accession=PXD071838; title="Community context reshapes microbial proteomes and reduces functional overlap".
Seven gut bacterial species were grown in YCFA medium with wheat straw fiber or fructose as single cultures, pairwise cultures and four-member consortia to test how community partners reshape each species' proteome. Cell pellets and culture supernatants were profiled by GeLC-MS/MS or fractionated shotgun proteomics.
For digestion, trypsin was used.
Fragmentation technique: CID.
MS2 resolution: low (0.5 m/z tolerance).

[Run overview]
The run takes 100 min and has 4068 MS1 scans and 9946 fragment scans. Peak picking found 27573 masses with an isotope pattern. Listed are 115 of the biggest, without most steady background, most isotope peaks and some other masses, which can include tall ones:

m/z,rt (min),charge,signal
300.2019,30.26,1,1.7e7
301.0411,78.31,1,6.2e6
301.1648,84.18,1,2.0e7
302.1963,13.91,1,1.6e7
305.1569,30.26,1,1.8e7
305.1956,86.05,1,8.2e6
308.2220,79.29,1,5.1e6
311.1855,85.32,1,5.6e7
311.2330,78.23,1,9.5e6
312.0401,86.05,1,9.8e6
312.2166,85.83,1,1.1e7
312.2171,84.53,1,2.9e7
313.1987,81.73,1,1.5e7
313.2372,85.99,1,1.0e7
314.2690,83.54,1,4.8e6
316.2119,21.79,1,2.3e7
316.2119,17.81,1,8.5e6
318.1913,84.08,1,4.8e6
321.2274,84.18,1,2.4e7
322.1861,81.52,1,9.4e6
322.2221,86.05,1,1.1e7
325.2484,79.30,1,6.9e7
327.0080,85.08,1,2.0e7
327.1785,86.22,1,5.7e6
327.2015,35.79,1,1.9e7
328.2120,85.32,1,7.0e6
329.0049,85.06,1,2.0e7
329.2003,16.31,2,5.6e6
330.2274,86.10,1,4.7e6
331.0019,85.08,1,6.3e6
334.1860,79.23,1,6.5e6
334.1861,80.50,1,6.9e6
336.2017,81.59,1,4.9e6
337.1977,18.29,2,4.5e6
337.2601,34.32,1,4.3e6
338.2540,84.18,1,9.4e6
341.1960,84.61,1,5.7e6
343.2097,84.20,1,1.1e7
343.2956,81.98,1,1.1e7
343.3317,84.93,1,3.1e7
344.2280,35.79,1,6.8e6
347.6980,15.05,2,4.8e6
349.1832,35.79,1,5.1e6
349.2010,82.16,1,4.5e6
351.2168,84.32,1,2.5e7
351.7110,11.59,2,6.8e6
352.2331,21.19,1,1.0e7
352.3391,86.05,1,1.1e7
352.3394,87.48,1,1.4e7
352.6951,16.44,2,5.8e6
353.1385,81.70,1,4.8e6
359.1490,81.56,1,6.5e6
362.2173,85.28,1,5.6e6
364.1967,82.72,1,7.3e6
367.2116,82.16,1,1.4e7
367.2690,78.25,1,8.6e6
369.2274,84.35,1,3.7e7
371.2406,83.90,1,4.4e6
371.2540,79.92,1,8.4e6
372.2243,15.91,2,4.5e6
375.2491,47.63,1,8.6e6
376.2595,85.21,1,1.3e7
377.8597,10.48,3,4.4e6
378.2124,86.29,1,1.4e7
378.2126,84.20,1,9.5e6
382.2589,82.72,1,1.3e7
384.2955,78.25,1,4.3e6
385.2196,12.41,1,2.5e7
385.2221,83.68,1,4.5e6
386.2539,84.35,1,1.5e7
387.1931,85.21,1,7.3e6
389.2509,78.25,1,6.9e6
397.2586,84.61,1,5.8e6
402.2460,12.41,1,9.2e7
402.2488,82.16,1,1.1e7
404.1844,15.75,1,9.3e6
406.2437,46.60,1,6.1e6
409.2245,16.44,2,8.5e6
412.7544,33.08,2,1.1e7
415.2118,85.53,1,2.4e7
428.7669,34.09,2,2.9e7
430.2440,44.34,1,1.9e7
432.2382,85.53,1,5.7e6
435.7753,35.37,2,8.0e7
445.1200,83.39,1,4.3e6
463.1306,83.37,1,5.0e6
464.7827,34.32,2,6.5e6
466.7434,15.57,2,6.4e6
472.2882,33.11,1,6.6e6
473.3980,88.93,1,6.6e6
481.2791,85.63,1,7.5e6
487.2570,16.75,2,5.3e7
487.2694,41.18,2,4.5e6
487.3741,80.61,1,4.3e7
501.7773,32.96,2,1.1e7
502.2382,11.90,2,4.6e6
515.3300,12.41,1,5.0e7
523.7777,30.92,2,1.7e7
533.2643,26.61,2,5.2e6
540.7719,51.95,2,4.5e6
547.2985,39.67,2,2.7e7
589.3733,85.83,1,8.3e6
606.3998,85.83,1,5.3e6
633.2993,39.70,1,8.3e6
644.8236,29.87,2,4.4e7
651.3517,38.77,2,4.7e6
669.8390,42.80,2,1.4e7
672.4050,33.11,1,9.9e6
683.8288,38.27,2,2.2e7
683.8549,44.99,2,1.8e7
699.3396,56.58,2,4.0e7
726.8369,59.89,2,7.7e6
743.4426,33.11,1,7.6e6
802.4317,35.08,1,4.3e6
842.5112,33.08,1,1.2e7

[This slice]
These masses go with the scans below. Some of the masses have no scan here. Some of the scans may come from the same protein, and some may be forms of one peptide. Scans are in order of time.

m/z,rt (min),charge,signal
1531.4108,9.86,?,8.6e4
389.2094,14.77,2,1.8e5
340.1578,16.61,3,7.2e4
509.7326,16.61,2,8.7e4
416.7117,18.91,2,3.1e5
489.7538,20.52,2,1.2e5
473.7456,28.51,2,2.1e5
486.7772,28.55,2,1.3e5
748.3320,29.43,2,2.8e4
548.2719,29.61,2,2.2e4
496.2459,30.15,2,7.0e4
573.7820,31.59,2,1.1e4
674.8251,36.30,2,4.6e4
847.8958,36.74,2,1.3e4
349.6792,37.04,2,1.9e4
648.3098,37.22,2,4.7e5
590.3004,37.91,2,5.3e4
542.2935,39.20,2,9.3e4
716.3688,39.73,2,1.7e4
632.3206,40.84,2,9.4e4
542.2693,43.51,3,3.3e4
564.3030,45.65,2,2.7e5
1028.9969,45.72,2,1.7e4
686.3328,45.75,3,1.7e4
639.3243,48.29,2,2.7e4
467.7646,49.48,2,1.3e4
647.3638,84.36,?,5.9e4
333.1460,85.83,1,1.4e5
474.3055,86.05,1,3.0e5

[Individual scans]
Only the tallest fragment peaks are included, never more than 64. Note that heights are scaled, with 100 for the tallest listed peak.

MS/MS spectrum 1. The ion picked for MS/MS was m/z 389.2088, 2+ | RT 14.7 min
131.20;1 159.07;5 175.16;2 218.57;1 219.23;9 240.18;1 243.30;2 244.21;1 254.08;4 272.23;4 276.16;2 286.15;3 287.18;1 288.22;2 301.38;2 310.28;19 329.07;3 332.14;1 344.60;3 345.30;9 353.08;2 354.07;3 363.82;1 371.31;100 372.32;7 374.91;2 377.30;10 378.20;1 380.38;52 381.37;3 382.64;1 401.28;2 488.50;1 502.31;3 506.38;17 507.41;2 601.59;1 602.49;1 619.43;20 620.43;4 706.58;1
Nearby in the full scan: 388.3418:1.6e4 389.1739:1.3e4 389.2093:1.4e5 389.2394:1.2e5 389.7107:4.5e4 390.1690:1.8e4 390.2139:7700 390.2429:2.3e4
Peak assignments:
* 159.07 = b2
* 175.16 = y1
* 272.23 = b3
* 276.16 = y2
* 310.28 = y5²⁺
* 377.30 = y3
* 378.20 = y3+i
* 380.38 = precursor-H2O²⁺
* 401.28 = b4
* 502.31 = b5
* 506.38 = y4
* 507.41 = y4+i
* 619.43 = y5
* 620.43 = y5+i
Proposed peptides:
- ASLETTR, 0.99
Source protein: Chromosome partition protein Smc (smc, A0A1M5TAB2, Butyrivibrio fibrisolvens)

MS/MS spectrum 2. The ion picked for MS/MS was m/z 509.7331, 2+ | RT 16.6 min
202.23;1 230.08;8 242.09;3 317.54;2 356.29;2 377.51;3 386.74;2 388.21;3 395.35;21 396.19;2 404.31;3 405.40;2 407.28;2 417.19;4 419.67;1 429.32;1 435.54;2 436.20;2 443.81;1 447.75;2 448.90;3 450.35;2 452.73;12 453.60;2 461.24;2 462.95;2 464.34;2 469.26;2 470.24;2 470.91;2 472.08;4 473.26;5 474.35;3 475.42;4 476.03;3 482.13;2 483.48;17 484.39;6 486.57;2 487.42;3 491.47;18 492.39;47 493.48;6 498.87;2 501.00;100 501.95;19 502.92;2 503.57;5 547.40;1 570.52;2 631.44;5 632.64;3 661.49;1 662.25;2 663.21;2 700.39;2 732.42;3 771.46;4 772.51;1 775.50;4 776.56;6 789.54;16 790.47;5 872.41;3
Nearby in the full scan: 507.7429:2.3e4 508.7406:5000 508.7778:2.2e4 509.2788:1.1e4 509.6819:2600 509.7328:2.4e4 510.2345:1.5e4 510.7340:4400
Peak assignments:
* 230.08 = b2
* 388.21 = b4
* 395.35 = y7²⁺
* 452.73 = y8²⁺
* 501.00 = precursor-H2O²⁺
* 631.44 = y5
* 632.64 = y5+i
* 732.42 = y6
* 771.46 = y7-H2O
* 789.54 = y7
* 790.47 = y7+i
* 872.41 = b8
Proposed peptides:
- NDGTEAFHK, 0.99
Source protein: Listeria/Bacterioides repeat-containing protein (SAMN02745229_03511, A0A1M6DFM6, Butyrivibrio fibrisolvens)

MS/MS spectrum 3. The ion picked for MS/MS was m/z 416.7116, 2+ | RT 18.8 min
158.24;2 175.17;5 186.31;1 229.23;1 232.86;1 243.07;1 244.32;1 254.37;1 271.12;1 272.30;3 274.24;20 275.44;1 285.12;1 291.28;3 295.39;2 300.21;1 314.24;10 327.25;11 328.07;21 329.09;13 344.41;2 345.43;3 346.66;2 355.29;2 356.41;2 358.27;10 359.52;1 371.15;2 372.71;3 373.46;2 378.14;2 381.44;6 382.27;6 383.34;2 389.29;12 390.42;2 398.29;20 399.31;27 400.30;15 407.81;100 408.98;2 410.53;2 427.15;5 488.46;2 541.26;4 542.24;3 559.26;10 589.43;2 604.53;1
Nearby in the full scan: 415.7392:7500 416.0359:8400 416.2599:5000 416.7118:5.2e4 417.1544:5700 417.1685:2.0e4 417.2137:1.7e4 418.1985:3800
Peak assignments:
* 175.17 = y1
* 274.24 = y2
* 295.39 = y5²⁺
* 327.25 = b3-H2O
* 328.07 = b3-NH3
* 389.29 = y3
* 390.42 = y3+i
* 407.81 = precursor-H2O²⁺
* 427.15 = b4-NH3
* 488.46 = y4
* 541.26 = b5-H2O
* 559.26 = b5
Proposed peptides:
- QDTVDVR, 0.75
Source protein: Listeria/Bacterioides repeat-containing protein (SAMN02745229_03511, A0A1M6DFM6, Butyrivibrio fibrisolvens), if the peptide is right

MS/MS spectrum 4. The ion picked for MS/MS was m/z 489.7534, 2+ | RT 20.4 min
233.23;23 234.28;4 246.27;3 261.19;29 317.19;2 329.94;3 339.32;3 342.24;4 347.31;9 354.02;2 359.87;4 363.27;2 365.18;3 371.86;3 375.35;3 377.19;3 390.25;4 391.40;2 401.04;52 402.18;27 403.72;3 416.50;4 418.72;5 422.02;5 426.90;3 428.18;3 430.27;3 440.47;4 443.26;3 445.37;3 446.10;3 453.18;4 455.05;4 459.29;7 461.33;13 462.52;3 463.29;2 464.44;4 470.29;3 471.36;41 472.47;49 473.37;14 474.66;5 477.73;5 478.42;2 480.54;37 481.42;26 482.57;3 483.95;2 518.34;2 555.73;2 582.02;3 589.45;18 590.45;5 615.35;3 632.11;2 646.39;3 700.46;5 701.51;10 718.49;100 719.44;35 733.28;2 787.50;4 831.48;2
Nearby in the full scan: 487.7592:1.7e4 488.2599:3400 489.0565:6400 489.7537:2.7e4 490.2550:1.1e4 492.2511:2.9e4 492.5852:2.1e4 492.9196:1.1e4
Peak assignments:
* 233.23 = a2
* 246.27 = y2
* 261.19 = b2
* 347.31 = y3
* 390.25 = b3
* 461.33 = y4
* 462.52 = y4+i
* 480.54 = precursor-H2O²⁺
* 518.34 = b4
* 589.45 = y5
* 590.45 = y5+i
* 615.35 = b5-NH3
* 700.46 = y6-H2O
* 718.49 = y6
* 719.44 = y6+i
* 787.50 = b7-NH3
* 831.48 = y7
Proposed peptides:
- FIEQNTAR, 0.99
Source protein: Chromosome partition protein Smc (smc, A0A1M5TAB2, Butyrivibrio fibrisolvens)

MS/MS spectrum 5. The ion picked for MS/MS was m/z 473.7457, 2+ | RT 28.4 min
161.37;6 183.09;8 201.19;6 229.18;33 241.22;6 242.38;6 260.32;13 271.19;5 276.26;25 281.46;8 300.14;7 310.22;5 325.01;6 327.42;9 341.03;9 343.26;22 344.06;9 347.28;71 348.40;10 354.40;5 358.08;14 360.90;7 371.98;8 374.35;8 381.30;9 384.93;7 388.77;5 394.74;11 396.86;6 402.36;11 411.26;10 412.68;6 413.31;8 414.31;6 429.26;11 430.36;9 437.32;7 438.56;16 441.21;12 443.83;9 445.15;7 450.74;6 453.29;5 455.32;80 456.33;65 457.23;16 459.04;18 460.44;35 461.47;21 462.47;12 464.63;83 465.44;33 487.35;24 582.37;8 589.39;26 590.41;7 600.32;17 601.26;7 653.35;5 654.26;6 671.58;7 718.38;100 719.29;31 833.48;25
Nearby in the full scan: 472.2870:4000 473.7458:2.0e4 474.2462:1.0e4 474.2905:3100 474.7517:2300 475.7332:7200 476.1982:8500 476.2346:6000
Peak assignments:
* 201.19 = a2
* 229.18 = b2
* 276.26 = y2
* 347.28 = y3
* 358.08 = b3
* 460.44 = y4
* 464.63 = precursor-H2O²⁺
* 487.35 = b4
* 582.37 = b5-H2O
* 589.39 = y5
* 590.41 = y5+i
* 600.32 = b5
* 601.26 = b5+i
* 653.35 = b6-H2O
* 718.38 = y6
* 719.29 = y6+i
* 833.48 = y7
Proposed peptides:
- IDEEIATR, 0.99
Source protein: Chromosome partition protein Smc (smc, A0A1M5TAB2, Butyrivibrio fibrisolvens)

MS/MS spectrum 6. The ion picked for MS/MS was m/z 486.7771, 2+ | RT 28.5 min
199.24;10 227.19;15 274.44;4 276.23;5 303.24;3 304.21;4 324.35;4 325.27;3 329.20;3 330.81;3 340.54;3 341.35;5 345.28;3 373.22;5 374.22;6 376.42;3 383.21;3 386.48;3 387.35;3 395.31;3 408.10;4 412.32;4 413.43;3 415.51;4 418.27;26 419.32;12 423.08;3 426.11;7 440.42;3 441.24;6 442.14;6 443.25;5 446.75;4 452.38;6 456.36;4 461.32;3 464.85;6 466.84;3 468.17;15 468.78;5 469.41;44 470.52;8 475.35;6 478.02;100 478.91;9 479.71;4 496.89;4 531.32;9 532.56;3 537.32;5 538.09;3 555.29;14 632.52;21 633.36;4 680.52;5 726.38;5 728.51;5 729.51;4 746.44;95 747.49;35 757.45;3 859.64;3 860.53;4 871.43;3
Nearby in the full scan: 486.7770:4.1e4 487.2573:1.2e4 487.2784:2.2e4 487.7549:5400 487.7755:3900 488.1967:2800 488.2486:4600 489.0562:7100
Peak assignments:
* 199.24 = a2
* 227.19 = b2
* 304.21 = y2
* 324.35 = b3-NH3
* 341.35 = b3
* 418.27 = y3
* 478.02 = precursor-H2O²⁺
* 531.32 = y4
* 537.32 = b5-H2O
* 555.29 = b5
* 632.52 = y5
* 633.36 = y5+i
* 746.44 = y6
* 747.49 = y6+i
* 859.64 = y7
Proposed peptides:
- ILNTINER, 0.99
Source protein: Chromosome partition protein Smc (smc, A0A1M5TAB2, Butyrivibrio fibrisolvens)

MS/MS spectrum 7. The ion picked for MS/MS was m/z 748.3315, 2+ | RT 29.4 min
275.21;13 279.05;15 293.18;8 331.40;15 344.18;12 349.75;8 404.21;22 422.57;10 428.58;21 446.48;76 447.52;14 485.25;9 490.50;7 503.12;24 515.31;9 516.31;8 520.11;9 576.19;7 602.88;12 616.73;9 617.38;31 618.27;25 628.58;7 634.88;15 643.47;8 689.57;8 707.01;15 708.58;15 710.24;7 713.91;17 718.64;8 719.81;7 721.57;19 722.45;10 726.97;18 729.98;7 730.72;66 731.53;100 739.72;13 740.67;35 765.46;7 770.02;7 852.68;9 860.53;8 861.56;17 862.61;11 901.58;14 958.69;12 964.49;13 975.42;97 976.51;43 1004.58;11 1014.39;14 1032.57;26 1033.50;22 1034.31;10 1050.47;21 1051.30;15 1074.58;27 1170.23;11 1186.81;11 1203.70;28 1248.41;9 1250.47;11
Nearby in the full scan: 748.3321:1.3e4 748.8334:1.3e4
Peak assignments:
* 275.21 = b2-H2O
* 293.18 = b2
* 404.21 = b3-H2O
* 446.48 = y4
* 447.52 = y4+i
* 617.38 = y6
* 731.53 = y7
* 739.72 = precursor-H2O²⁺
* 765.46 = b6
* 860.53 = y8
* 975.42 = y9
* 976.51 = y9+i
* 1032.57 = b9-H2O
* 1050.47 = b9
* 1051.30 = b9+i
* 1074.58 = y10
* 1203.70 = y11
* 1248.41 = b11
Proposed peptides:
- EYEVDENGNPTTK, 0.99
Source protein: Listeria/Bacterioides repeat-containing protein (SAMN02745229_03511, A0A1M6DFM6, Butyrivibrio fibrisolvens)

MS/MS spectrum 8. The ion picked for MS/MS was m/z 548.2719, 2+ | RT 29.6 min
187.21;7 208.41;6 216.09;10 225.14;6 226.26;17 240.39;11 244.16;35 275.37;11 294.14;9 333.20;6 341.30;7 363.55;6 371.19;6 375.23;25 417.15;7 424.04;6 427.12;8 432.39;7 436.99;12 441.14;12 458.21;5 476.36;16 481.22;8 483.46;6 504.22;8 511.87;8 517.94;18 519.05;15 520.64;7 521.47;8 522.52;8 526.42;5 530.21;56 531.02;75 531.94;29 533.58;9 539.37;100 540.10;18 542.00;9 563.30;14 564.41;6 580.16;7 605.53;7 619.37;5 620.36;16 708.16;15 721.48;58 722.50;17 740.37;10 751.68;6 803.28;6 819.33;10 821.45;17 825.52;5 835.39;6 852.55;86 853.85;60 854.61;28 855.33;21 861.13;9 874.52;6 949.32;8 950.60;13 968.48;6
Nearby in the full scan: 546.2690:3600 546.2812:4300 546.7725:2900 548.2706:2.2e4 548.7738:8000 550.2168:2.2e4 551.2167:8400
Peak assignments:
* 216.09 = a2
* 226.26 = b2-H2O
* 244.16 = b2
* 341.30 = y3-H2O
* 375.23 = b3
* 458.21 = b4-H2O
* 476.36 = b4
* 539.37 = precursor-H2O²⁺
* 563.30 = b5
* 564.41 = b5+i
* 620.36 = y6
* 721.48 = y7
* 722.50 = y7+i
* 819.33 = b8-NH3
* 852.55 = y8
Proposed peptides:
- NEMTSSSVLK, 0.75
Source protein: Chromosome partition protein Smc (smc, A0A1M5TAB2, Butyrivibrio fibrisolvens), if the peptide is right

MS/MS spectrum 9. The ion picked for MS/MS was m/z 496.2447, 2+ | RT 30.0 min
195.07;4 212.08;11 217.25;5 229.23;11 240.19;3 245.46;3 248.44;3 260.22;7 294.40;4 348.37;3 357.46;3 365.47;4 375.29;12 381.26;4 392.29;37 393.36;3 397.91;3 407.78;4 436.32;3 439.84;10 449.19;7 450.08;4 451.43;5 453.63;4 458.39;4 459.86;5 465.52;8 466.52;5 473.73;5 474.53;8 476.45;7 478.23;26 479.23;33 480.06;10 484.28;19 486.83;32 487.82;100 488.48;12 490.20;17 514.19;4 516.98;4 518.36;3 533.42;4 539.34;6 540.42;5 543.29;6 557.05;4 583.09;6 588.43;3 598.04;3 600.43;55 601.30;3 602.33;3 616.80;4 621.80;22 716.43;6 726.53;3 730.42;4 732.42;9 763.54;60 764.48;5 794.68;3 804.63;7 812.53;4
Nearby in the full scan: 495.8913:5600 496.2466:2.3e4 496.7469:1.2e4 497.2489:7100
Peak assignments:
* 212.08 = b2-NH3
* 229.23 = b2
* 260.22 = y2
* 375.29 = y3
* 392.29 = b3
* 393.36 = b3+i
* 449.19 = b4
* 486.83 = precursor-H2O²⁺
* 518.36 = a5
* 600.43 = y6
* 601.30 = y6+i
* 732.42 = b7
* 763.54 = y7
* 764.48 = y7+i
Proposed peptides:
- NNYGPADLK, 0.90
Source protein: Oligoendopeptidase, M3 family (SAMN02745229_00297, A0A1M5QFM5, Butyrivibrio fibrisolvens)

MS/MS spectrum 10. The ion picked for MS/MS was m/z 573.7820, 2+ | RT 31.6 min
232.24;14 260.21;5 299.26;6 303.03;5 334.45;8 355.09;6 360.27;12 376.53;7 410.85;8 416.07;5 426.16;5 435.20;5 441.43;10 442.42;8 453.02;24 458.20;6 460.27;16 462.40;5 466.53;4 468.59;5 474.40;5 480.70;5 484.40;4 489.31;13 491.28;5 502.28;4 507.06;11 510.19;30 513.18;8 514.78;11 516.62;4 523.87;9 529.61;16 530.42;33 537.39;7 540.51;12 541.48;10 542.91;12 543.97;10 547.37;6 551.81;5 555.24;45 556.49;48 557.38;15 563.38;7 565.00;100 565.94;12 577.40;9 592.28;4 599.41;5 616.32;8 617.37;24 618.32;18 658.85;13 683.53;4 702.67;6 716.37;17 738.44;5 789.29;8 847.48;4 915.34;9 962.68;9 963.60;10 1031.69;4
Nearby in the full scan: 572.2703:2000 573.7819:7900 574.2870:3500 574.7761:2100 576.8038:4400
Peak assignments:
* 232.24 = y2
* 360.27 = y3
* 489.31 = y4
* 530.42 = b5
* 565.00 = precursor-H2O²⁺
* 599.41 = y5-H2O
* 617.37 = y5
* 716.37 = y6
* 847.48 = y7
* 915.34 = b8
Proposed peptides:
- AIDMVQEQGR, 0.99
Source protein: dTDP-glucose 4,6-dehydratase (SAMN02745229_02747, A0A1M5ZVR0, Butyrivibrio fibrisolvens)

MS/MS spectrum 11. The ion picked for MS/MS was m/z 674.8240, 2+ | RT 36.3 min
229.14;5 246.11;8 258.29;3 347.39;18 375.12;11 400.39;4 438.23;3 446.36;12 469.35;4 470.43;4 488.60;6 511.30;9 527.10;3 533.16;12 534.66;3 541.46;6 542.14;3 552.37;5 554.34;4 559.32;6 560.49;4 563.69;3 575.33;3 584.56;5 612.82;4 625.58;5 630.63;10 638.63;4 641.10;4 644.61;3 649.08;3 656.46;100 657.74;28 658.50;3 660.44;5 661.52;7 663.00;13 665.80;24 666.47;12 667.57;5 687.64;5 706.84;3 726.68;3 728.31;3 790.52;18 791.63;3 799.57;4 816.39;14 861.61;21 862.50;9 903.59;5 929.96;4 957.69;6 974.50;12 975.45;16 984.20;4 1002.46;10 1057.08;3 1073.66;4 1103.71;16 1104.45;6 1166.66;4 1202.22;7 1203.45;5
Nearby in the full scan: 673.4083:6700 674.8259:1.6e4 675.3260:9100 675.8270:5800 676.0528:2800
Peak assignments:
* 229.14 = b2-NH3
* 246.11 = b2
* 258.29 = y2-H2O
* 347.39 = y3
* 375.12 = b3
* 446.36 = y4
* 533.16 = y5
* 541.46 = b5-H2O
* 552.37 = y10²⁺
* 559.32 = b5
* 661.52 = y6
* 665.80 = precursor-H2O²⁺
* 790.52 = y7
* 791.63 = y7+i
* 816.39 = b7
* 861.61 = y8
* 862.50 = y8+i
* 903.59 = b8
* 974.50 = y9
* 1002.46 = b9
* 1073.66 = b10
* 1103.71 = y10
Proposed peptides:
- NMELAEQSVAEK, 0.99
Source protein: Oligoendopeptidase, M3 family (SAMN02745229_00297, A0A1M5QFM5, Butyrivibrio fibrisolvens)

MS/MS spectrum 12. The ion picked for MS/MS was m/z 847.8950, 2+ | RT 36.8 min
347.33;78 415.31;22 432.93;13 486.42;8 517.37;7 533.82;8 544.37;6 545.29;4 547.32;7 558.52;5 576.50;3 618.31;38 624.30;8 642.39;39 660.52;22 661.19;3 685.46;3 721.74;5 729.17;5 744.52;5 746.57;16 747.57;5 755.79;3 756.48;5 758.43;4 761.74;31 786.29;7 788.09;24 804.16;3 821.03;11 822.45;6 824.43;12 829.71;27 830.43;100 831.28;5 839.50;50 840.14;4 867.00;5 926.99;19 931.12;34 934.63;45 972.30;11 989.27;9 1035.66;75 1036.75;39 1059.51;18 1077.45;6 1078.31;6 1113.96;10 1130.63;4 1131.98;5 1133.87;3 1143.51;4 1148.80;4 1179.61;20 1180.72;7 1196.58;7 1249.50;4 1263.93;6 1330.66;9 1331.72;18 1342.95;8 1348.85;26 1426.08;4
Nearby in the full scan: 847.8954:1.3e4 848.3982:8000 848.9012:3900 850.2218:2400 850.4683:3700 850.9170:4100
Peak assignments:
* 347.33 = y3
* 415.31 = b4-H2O
* 517.37 = y5
* 547.32 = b5
* 618.31 = y6
* 642.39 = b6-H2O
* 660.52 = b6
* 744.52 = b7-NH3
* 746.57 = y7
* 747.57 = y7+i
* 761.74 = b7
* 829.71 = y8-H2O
* 830.43 = b8-H2O
* 831.28 = b8-H2O+i
* 934.63 = y9
* 1035.66 = y10
* 1036.75 = y10+i
* 1059.51 = b10-H2O
* 1077.45 = b10
* 1130.63 = y11-H2O
* 1148.80 = y11
* 1330.66 = b13-H2O
* 1331.72 = b13-NH3
* 1348.85 = b13
Proposed peptides:
- DTDTNITSTQTAVDGR, 0.99
Source protein: Listeria/Bacterioides repeat-containing protein (SAMN02745229_03511, A0A1M6DFM6, Butyrivibrio fibrisolvens)

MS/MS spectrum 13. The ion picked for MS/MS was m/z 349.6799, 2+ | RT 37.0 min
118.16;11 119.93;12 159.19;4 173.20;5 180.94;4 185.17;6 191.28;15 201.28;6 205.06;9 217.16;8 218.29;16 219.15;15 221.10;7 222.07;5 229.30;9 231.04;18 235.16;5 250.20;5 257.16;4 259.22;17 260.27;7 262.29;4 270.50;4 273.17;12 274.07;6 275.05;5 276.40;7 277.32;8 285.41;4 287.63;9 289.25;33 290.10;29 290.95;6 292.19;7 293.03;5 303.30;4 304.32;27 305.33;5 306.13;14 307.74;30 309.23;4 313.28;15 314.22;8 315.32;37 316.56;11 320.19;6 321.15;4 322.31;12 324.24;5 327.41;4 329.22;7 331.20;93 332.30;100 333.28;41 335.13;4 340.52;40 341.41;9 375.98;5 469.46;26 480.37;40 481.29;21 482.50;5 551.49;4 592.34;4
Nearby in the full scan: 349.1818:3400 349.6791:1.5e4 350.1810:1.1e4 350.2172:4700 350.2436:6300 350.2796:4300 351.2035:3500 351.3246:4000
Peak assignments: no ion series assigned
Proposed peptides: unknown

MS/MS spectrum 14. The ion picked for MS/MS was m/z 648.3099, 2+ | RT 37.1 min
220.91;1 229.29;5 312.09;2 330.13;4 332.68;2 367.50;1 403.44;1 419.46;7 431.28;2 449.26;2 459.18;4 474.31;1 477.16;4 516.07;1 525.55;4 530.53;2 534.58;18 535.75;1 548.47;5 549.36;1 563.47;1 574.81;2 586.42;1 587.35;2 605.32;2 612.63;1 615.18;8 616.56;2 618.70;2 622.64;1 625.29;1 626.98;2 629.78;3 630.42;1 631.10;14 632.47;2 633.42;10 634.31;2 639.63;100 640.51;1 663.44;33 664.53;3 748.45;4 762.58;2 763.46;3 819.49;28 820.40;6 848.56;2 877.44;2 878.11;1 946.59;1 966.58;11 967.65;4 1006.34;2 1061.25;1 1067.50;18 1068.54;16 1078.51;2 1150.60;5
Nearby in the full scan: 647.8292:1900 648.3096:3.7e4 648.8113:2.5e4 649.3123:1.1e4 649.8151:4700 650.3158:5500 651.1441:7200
Peak assignments:
* 229.29 = b2
* 312.09 = b3-H2O
* 330.13 = b3
* 449.26 = a4
* 459.18 = b4-H2O
* 477.16 = b4
* 534.58 = y9²⁺
* 639.63 = precursor-H2O²⁺
* 819.49 = y7
* 820.40 = y7+i
* 966.58 = y8
* 967.65 = y8+i
* 1067.50 = y9
* 1068.54 = y9+i
Proposed peptides:
- MPTFSDWVNAK, 0.70
Source protein: Toxin-antitoxin system, antitoxin component, Xre family (EUBHAL_01994, C0EX53, Anaerobutyricum hallii), if the peptide is right

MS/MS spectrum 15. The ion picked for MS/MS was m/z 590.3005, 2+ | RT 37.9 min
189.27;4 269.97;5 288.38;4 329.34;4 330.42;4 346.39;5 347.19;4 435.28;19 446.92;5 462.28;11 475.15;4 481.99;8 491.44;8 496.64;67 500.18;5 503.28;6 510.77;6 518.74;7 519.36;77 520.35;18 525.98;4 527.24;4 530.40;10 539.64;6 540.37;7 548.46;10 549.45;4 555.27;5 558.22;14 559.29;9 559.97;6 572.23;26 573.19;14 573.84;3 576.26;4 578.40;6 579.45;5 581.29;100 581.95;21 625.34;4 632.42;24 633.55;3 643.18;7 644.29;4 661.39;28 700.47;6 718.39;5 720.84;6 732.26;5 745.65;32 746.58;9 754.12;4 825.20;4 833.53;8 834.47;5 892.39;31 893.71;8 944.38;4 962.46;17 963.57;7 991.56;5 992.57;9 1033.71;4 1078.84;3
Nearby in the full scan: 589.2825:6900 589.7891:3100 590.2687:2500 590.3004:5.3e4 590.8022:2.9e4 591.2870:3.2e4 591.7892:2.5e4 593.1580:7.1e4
Peak assignments:
* 189.27 = b2
* 288.38 = b3
* 329.34 = y3-H2O
* 435.28 = b4
* 446.92 = y8²⁺
* 462.28 = y4
* 496.64 = y9²⁺
* 519.36 = y5
* 520.35 = y5+i
* 530.40 = b5-H2O
* 548.46 = b5
* 549.45 = b5+i
* 581.29 = precursor-H2O²⁺
* 632.42 = y6
* 633.55 = y6+i
* 661.39 = b6
* 700.47 = b7-H2O
* 718.39 = b7
* 745.65 = y7
* 746.58 = y7+i
* 833.53 = b8
* 834.47 = b8+i
* 892.39 = y8
* 962.46 = b9
* 963.57 = b9+i
* 991.56 = y9
* 1033.71 = b10
Proposed peptides:
- TSVM(ox)LIGDEAK, 0.99
Source protein: Alanine--tRNA ligase (alaS, A0A1M5ZIY5, Butyrivibrio fibrisolvens)

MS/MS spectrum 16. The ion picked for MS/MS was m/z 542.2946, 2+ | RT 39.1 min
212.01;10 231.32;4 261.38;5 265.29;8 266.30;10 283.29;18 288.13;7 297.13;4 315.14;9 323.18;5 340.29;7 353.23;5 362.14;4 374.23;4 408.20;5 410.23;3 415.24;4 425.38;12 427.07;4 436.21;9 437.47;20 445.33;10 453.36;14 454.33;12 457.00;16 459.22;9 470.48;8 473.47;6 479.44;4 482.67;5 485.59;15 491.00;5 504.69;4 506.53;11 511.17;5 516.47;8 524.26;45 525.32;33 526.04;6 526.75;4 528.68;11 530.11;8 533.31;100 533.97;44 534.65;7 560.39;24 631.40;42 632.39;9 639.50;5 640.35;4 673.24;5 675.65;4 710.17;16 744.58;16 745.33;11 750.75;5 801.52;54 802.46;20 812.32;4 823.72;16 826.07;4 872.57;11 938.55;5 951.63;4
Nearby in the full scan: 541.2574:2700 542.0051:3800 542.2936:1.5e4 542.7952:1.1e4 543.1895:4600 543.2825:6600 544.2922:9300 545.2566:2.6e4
Peak assignments:
* 212.01 = b2
* 261.38 = y2
* 265.29 = b3-H2O
* 266.30 = b3-NH3
* 283.29 = b3
* 323.18 = b4-NH3
* 340.29 = b4
* 374.23 = y3
* 436.21 = b5-NH3
* 445.33 = y4
* 453.36 = b5
* 485.59 = y10²⁺
* 524.26 = b6
* 533.31 = precursor-H2O²⁺
* 560.39 = y5
* 631.40 = y6
* 632.39 = y6+i
* 639.50 = b7
* 744.58 = y7
* 801.52 = y8
* 802.46 = y8+i
* 823.72 = b9
* 872.57 = y9
* 951.63 = y10-H2O
Proposed peptides:
- NPAGIADALNK, 0.99
Source protein: Alanine--tRNA ligase (alaS, A0A1M5ZIY5, Butyrivibrio fibrisolvens)

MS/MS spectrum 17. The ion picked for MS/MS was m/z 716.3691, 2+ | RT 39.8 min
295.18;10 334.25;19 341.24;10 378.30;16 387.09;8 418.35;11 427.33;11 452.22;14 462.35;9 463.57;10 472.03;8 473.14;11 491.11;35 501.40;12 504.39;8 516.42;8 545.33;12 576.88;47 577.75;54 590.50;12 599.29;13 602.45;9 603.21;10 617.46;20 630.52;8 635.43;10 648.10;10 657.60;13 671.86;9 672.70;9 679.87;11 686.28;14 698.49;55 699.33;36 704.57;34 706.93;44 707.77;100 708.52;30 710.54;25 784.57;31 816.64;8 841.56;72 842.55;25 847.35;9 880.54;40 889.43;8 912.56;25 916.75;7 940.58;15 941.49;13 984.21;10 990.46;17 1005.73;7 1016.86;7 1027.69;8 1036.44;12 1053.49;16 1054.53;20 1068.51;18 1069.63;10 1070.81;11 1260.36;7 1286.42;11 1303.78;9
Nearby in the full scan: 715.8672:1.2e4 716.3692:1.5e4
Peak assignments:
* 378.30 = b3
* 462.35 = y4
* 491.11 = b4
* 576.88 = y11²⁺
* 590.50 = b5
* 599.29 = y5
* 630.52 = b6-NH3
* 706.93 = precursor-H2O²⁺
* 707.77 = precursor-NH3²⁺
* 784.57 = y7
* 841.56 = y8
* 842.55 = y8+i
* 940.58 = y9
* 1053.49 = y10
* 1068.51 = b10
* 1069.63 = b10+i
Proposed peptides:
- YDVLVGNAHVTDK isolated at M+1, 0.99
Source protein: Listeria/Bacterioides repeat-containing protein (SAMN02745229_03511, A0A1M6DFM6, Butyrivibrio fibrisolvens)

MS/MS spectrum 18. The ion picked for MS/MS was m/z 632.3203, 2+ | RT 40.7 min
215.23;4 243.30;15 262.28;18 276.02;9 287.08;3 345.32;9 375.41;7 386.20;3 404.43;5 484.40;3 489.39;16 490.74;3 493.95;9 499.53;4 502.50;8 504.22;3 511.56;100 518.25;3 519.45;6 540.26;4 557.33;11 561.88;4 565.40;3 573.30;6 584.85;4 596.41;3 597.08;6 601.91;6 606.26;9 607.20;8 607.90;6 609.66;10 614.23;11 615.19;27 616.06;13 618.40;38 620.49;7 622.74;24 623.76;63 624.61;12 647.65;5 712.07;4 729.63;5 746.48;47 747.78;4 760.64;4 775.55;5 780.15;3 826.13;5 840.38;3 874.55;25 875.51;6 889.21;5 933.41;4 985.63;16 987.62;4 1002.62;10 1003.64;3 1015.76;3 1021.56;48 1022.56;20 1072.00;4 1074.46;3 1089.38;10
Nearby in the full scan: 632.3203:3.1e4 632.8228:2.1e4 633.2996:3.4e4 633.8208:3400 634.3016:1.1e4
Peak assignments:
* 215.23 = a2
* 243.30 = b2
* 262.28 = y2
* 375.41 = y3
* 489.39 = y4
* 511.56 = y8²⁺
* 518.25 = b4
* 618.40 = y5
* 623.76 = precursor-H2O²⁺
* 746.48 = y6
* 775.55 = b6
* 874.55 = y7
* 875.51 = y7+i
* 985.63 = b8-NH3
* 1002.62 = b8
* 1021.56 = y8
* 1022.56 = y8+i
Proposed peptides:
- LEFQQENLSR, 0.99
Source protein: Chromosome partition protein Smc (smc, A0A1M5TAB2, Butyrivibrio fibrisolvens)

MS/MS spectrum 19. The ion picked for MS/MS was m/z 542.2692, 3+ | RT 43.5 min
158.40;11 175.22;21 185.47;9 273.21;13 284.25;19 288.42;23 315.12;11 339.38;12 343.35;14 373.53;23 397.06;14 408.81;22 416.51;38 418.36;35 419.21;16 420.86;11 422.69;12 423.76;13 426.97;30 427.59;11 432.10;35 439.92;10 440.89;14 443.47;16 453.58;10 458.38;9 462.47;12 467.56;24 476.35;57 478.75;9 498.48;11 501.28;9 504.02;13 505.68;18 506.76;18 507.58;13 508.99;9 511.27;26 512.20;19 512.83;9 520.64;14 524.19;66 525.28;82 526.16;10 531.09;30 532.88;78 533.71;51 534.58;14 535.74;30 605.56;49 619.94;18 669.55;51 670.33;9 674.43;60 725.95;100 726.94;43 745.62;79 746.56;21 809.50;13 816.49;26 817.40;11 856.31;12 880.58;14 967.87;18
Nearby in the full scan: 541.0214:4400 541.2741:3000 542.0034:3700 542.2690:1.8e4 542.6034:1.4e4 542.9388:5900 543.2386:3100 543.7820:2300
Peak assignments:
* 175.22 = y1
* 288.42 = y2
* 339.38 = a3
* 373.53 = y6²⁺
* 408.81 = y7²⁺
* 416.51 = y3
* 440.89 = b8²⁺
* 458.38 = y8²⁺
* 476.35 = b9²⁺
* 508.99 = y13³⁺
* 605.56 = b11²⁺
* 669.55 = b12²⁺
* 674.43 = y5
* 725.95 = b13²⁺
* 745.62 = y6
* 746.56 = y6+i
* 809.50 = b7
* 816.49 = y7
* 817.40 = y7+i
* 880.58 = b8
Proposed peptides:
- TQHDDLVAAEEQLR, 0.99
Source protein: Chromosome partition protein Smc (smc, A0A1M5TAB2, Butyrivibrio fibrisolvens)

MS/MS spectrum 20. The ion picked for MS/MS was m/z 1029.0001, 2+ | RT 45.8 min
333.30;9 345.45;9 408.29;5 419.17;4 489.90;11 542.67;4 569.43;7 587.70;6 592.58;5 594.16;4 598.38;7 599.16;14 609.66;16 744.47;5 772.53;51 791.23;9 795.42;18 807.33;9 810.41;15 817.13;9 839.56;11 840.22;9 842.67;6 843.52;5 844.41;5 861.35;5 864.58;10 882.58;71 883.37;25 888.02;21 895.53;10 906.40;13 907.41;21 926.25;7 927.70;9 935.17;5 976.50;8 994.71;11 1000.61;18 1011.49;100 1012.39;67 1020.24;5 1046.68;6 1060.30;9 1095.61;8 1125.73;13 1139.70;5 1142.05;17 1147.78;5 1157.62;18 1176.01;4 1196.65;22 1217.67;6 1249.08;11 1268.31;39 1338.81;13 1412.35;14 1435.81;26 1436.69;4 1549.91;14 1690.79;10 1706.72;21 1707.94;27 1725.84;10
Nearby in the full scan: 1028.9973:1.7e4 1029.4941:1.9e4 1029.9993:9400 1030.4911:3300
Peak assignments:
* 333.30 = y3
* 419.17 = b4-H2O
* 592.58 = y5-NH3
* 599.16 = y11²⁺
* 609.66 = y5
* 772.53 = b8-H2O
* 795.42 = y7
* 839.56 = y17²⁺
* 861.35 = b9
* 864.58 = y8-H2O
* 882.58 = y8
* 1020.24 = precursor-H2O²⁺
* 1095.61 = y10
* 1147.78 = a12
* 1157.62 = b12-H2O
* 1196.65 = y11
* 1338.81 = y13
* 1435.81 = y14
* 1436.69 = y14+i
* 1549.91 = y15
* 1707.94 = b17-NH3
Proposed peptides:
- EYSGANPAATNVSGEYIVSK, 0.99
Source protein: Listeria/Bacterioides repeat-containing protein (SAMN02745229_03511, A0A1M6DFM6, Butyrivibrio fibrisolvens)

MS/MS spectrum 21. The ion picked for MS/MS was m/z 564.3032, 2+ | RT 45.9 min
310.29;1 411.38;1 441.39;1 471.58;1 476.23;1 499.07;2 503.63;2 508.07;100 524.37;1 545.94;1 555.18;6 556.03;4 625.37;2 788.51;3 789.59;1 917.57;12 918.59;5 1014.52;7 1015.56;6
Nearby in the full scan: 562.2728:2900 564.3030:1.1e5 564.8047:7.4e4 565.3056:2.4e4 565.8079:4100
Peak assignments:
* 310.29 = y2
* 411.38 = y3
* 499.07 = y8-H2O²⁺
* 508.07 = y8²⁺
* 625.37 = y5
* 788.51 = y6
* 789.59 = y6+i
* 917.57 = y7
* 918.59 = y7+i
* 1014.52 = y8
Proposed peptides:
- IPEYTLTYK, 0.99
Source protein: Listeria/Bacterioides repeat-containing protein (SAMN02745229_03511, A0A1M6DFM6, Butyrivibrio fibrisolvens)

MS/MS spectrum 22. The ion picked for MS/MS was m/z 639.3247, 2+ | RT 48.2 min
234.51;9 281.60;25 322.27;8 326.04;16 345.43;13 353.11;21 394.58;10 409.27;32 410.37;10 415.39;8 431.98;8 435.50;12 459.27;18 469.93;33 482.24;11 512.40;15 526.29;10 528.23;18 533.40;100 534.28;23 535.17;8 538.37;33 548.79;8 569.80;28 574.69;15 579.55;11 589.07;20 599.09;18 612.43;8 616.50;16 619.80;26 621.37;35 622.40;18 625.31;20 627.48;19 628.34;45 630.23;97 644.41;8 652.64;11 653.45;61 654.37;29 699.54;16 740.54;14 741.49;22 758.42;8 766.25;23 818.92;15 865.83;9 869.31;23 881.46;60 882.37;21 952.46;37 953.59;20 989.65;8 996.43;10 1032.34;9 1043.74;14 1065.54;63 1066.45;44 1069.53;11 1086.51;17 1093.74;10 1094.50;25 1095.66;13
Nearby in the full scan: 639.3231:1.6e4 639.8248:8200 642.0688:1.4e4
Peak assignments:
* 322.27 = y2
* 409.27 = y3
* 410.37 = y3+i
* 512.40 = b5
* 533.40 = y9²⁺
* 538.37 = y4
* 625.31 = b6
* 630.23 = precursor-H2O²⁺
* 653.45 = y5
* 654.37 = y5+i
* 740.54 = b7
* 766.25 = y6
* 869.31 = b8
* 881.46 = y7
* 882.37 = y7+i
* 952.46 = y8
* 953.59 = y8+i
* 1065.54 = y9
* 1066.45 = y9+i
Proposed peptides:
- VIIADLDESM(ox)R, 0.99
Source protein: Chromosome partition protein Smc (smc, A0A1M5TAB2, Butyrivibrio fibrisolvens)

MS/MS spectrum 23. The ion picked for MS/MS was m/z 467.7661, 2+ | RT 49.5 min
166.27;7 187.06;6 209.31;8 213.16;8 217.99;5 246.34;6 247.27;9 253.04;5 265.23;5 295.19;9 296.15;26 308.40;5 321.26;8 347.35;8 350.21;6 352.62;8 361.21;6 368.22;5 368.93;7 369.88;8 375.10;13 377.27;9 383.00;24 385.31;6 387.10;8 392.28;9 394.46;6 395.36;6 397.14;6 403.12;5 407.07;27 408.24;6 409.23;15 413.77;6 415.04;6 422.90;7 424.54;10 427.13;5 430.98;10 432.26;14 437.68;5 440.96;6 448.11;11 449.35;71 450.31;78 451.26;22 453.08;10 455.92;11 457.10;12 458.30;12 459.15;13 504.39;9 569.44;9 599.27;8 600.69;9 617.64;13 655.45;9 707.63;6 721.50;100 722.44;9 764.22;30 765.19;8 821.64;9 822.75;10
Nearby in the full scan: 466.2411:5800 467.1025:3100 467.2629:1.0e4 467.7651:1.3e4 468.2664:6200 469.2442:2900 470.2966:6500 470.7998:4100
Peak assignments: no ion series assigned
Proposed peptides: not identified

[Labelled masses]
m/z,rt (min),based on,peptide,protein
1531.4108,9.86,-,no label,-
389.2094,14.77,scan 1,ASLETTR,smc
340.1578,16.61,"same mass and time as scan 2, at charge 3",NDGTEAFHK,Listeria/Bacterioides repeat-containing protein (A0A1M6DFM6)
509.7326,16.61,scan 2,NDGTEAFHK,Listeria/Bacterioides repeat-containing protein (A0A1M6DFM6)
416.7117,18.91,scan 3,QDTVDVR (uncertain),"Listeria/Bacterioides repeat-containing protein (A0A1M6DFM6), if the peptide is right"
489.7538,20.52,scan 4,FIEQNTAR,smc
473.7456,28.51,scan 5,IDEEIATR,smc
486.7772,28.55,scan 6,ILNTINER,smc
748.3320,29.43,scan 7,EYEVDENGNPTTK,Listeria/Bacterioides repeat-containing protein (A0A1M6DFM6)
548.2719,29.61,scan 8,NEMTSSSVLK (uncertain),"smc, if the peptide is right"
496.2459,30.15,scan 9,NNYGPADLK,"Oligoendopeptidase, M3 family (A0A1M5QFM5)"
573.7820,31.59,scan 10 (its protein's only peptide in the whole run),AIDMVQEQGR,"dTDP-glucose 4,6-dehydratase (A0A1M5ZVR0) (rests on one peptide)"
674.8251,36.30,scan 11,NMELAEQSVAEK,"Oligoendopeptidase, M3 family (A0A1M5QFM5)"
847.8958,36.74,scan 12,DTDTNITSTQTAVDGR,Listeria/Bacterioides repeat-containing protein (A0A1M6DFM6)
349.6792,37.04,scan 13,no label,-
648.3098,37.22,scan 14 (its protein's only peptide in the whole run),MPTFSDWVNAK (uncertain),"Toxin-antitoxin system, antitoxin component, Xre family (C0EX53), if the peptide is right (rests on one peptide)"
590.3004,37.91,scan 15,TSVM(ox)LIGDEAK,alaS
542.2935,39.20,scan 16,NPAGIADALNK,alaS
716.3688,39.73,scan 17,YDVLVGNAHVTDK isolated at M+1,Listeria/Bacterioides repeat-containing protein (A0A1M6DFM6)
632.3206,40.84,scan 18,LEFQQENLSR,smc
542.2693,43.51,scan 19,TQHDDLVAAEEQLR,smc
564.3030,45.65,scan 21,IPEYTLTYK,Listeria/Bacterioides repeat-containing protein (A0A1M6DFM6)
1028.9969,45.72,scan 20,EYSGANPAATNVSGEYIVSK,Listeria/Bacterioides repeat-containing protein (A0A1M6DFM6)
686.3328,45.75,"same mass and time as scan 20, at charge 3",EYSGANPAATNVSGEYIVSK,Listeria/Bacterioides repeat-containing protein (A0A1M6DFM6)
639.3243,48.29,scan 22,VIIADLDESM(ox)R,smc
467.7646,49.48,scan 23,no label,-
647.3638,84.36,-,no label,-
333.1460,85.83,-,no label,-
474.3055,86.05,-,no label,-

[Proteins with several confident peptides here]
- Scans 1, 4, 5, 6, 18, 19 and 22: 7 peptides of Chromosome partition protein Smc (smc, A0A1M5TAB2, Butyrivibrio fibrisolvens). These scans cover residues 388-395, 712-718, 725-732, 826-843 and 1007-1031 of its 1185 residues. Scan 8 may belong here too.
- Scans 2, 7, 12, 17, 20 and 21: 6 peptides of Listeria/Bacterioides repeat-containing protein (SAMN02745229_03511, A0A1M6DFM6, Butyrivibrio fibrisolvens). These scans cover residues 1324-1339, 1391-1416, 1446-1454, 1557-1565 and 1569-1588 of its 1639 residues. Scan 3 may belong here too.
- Scans 9 and 11: 2 peptides of Oligoendopeptidase, M3 family (SAMN02745229_00297, A0A1M5QFM5, Butyrivibrio fibrisolvens). These scans cover residues 115-126 and 226-234 of its 558 residues.
- Scans 15 and 16: 2 peptides of Alanine--tRNA ligase (alaS, A0A1M5ZIY5, Butyrivibrio fibrisolvens). These scans cover residues 284-294 and 864-874 of its 884 residues.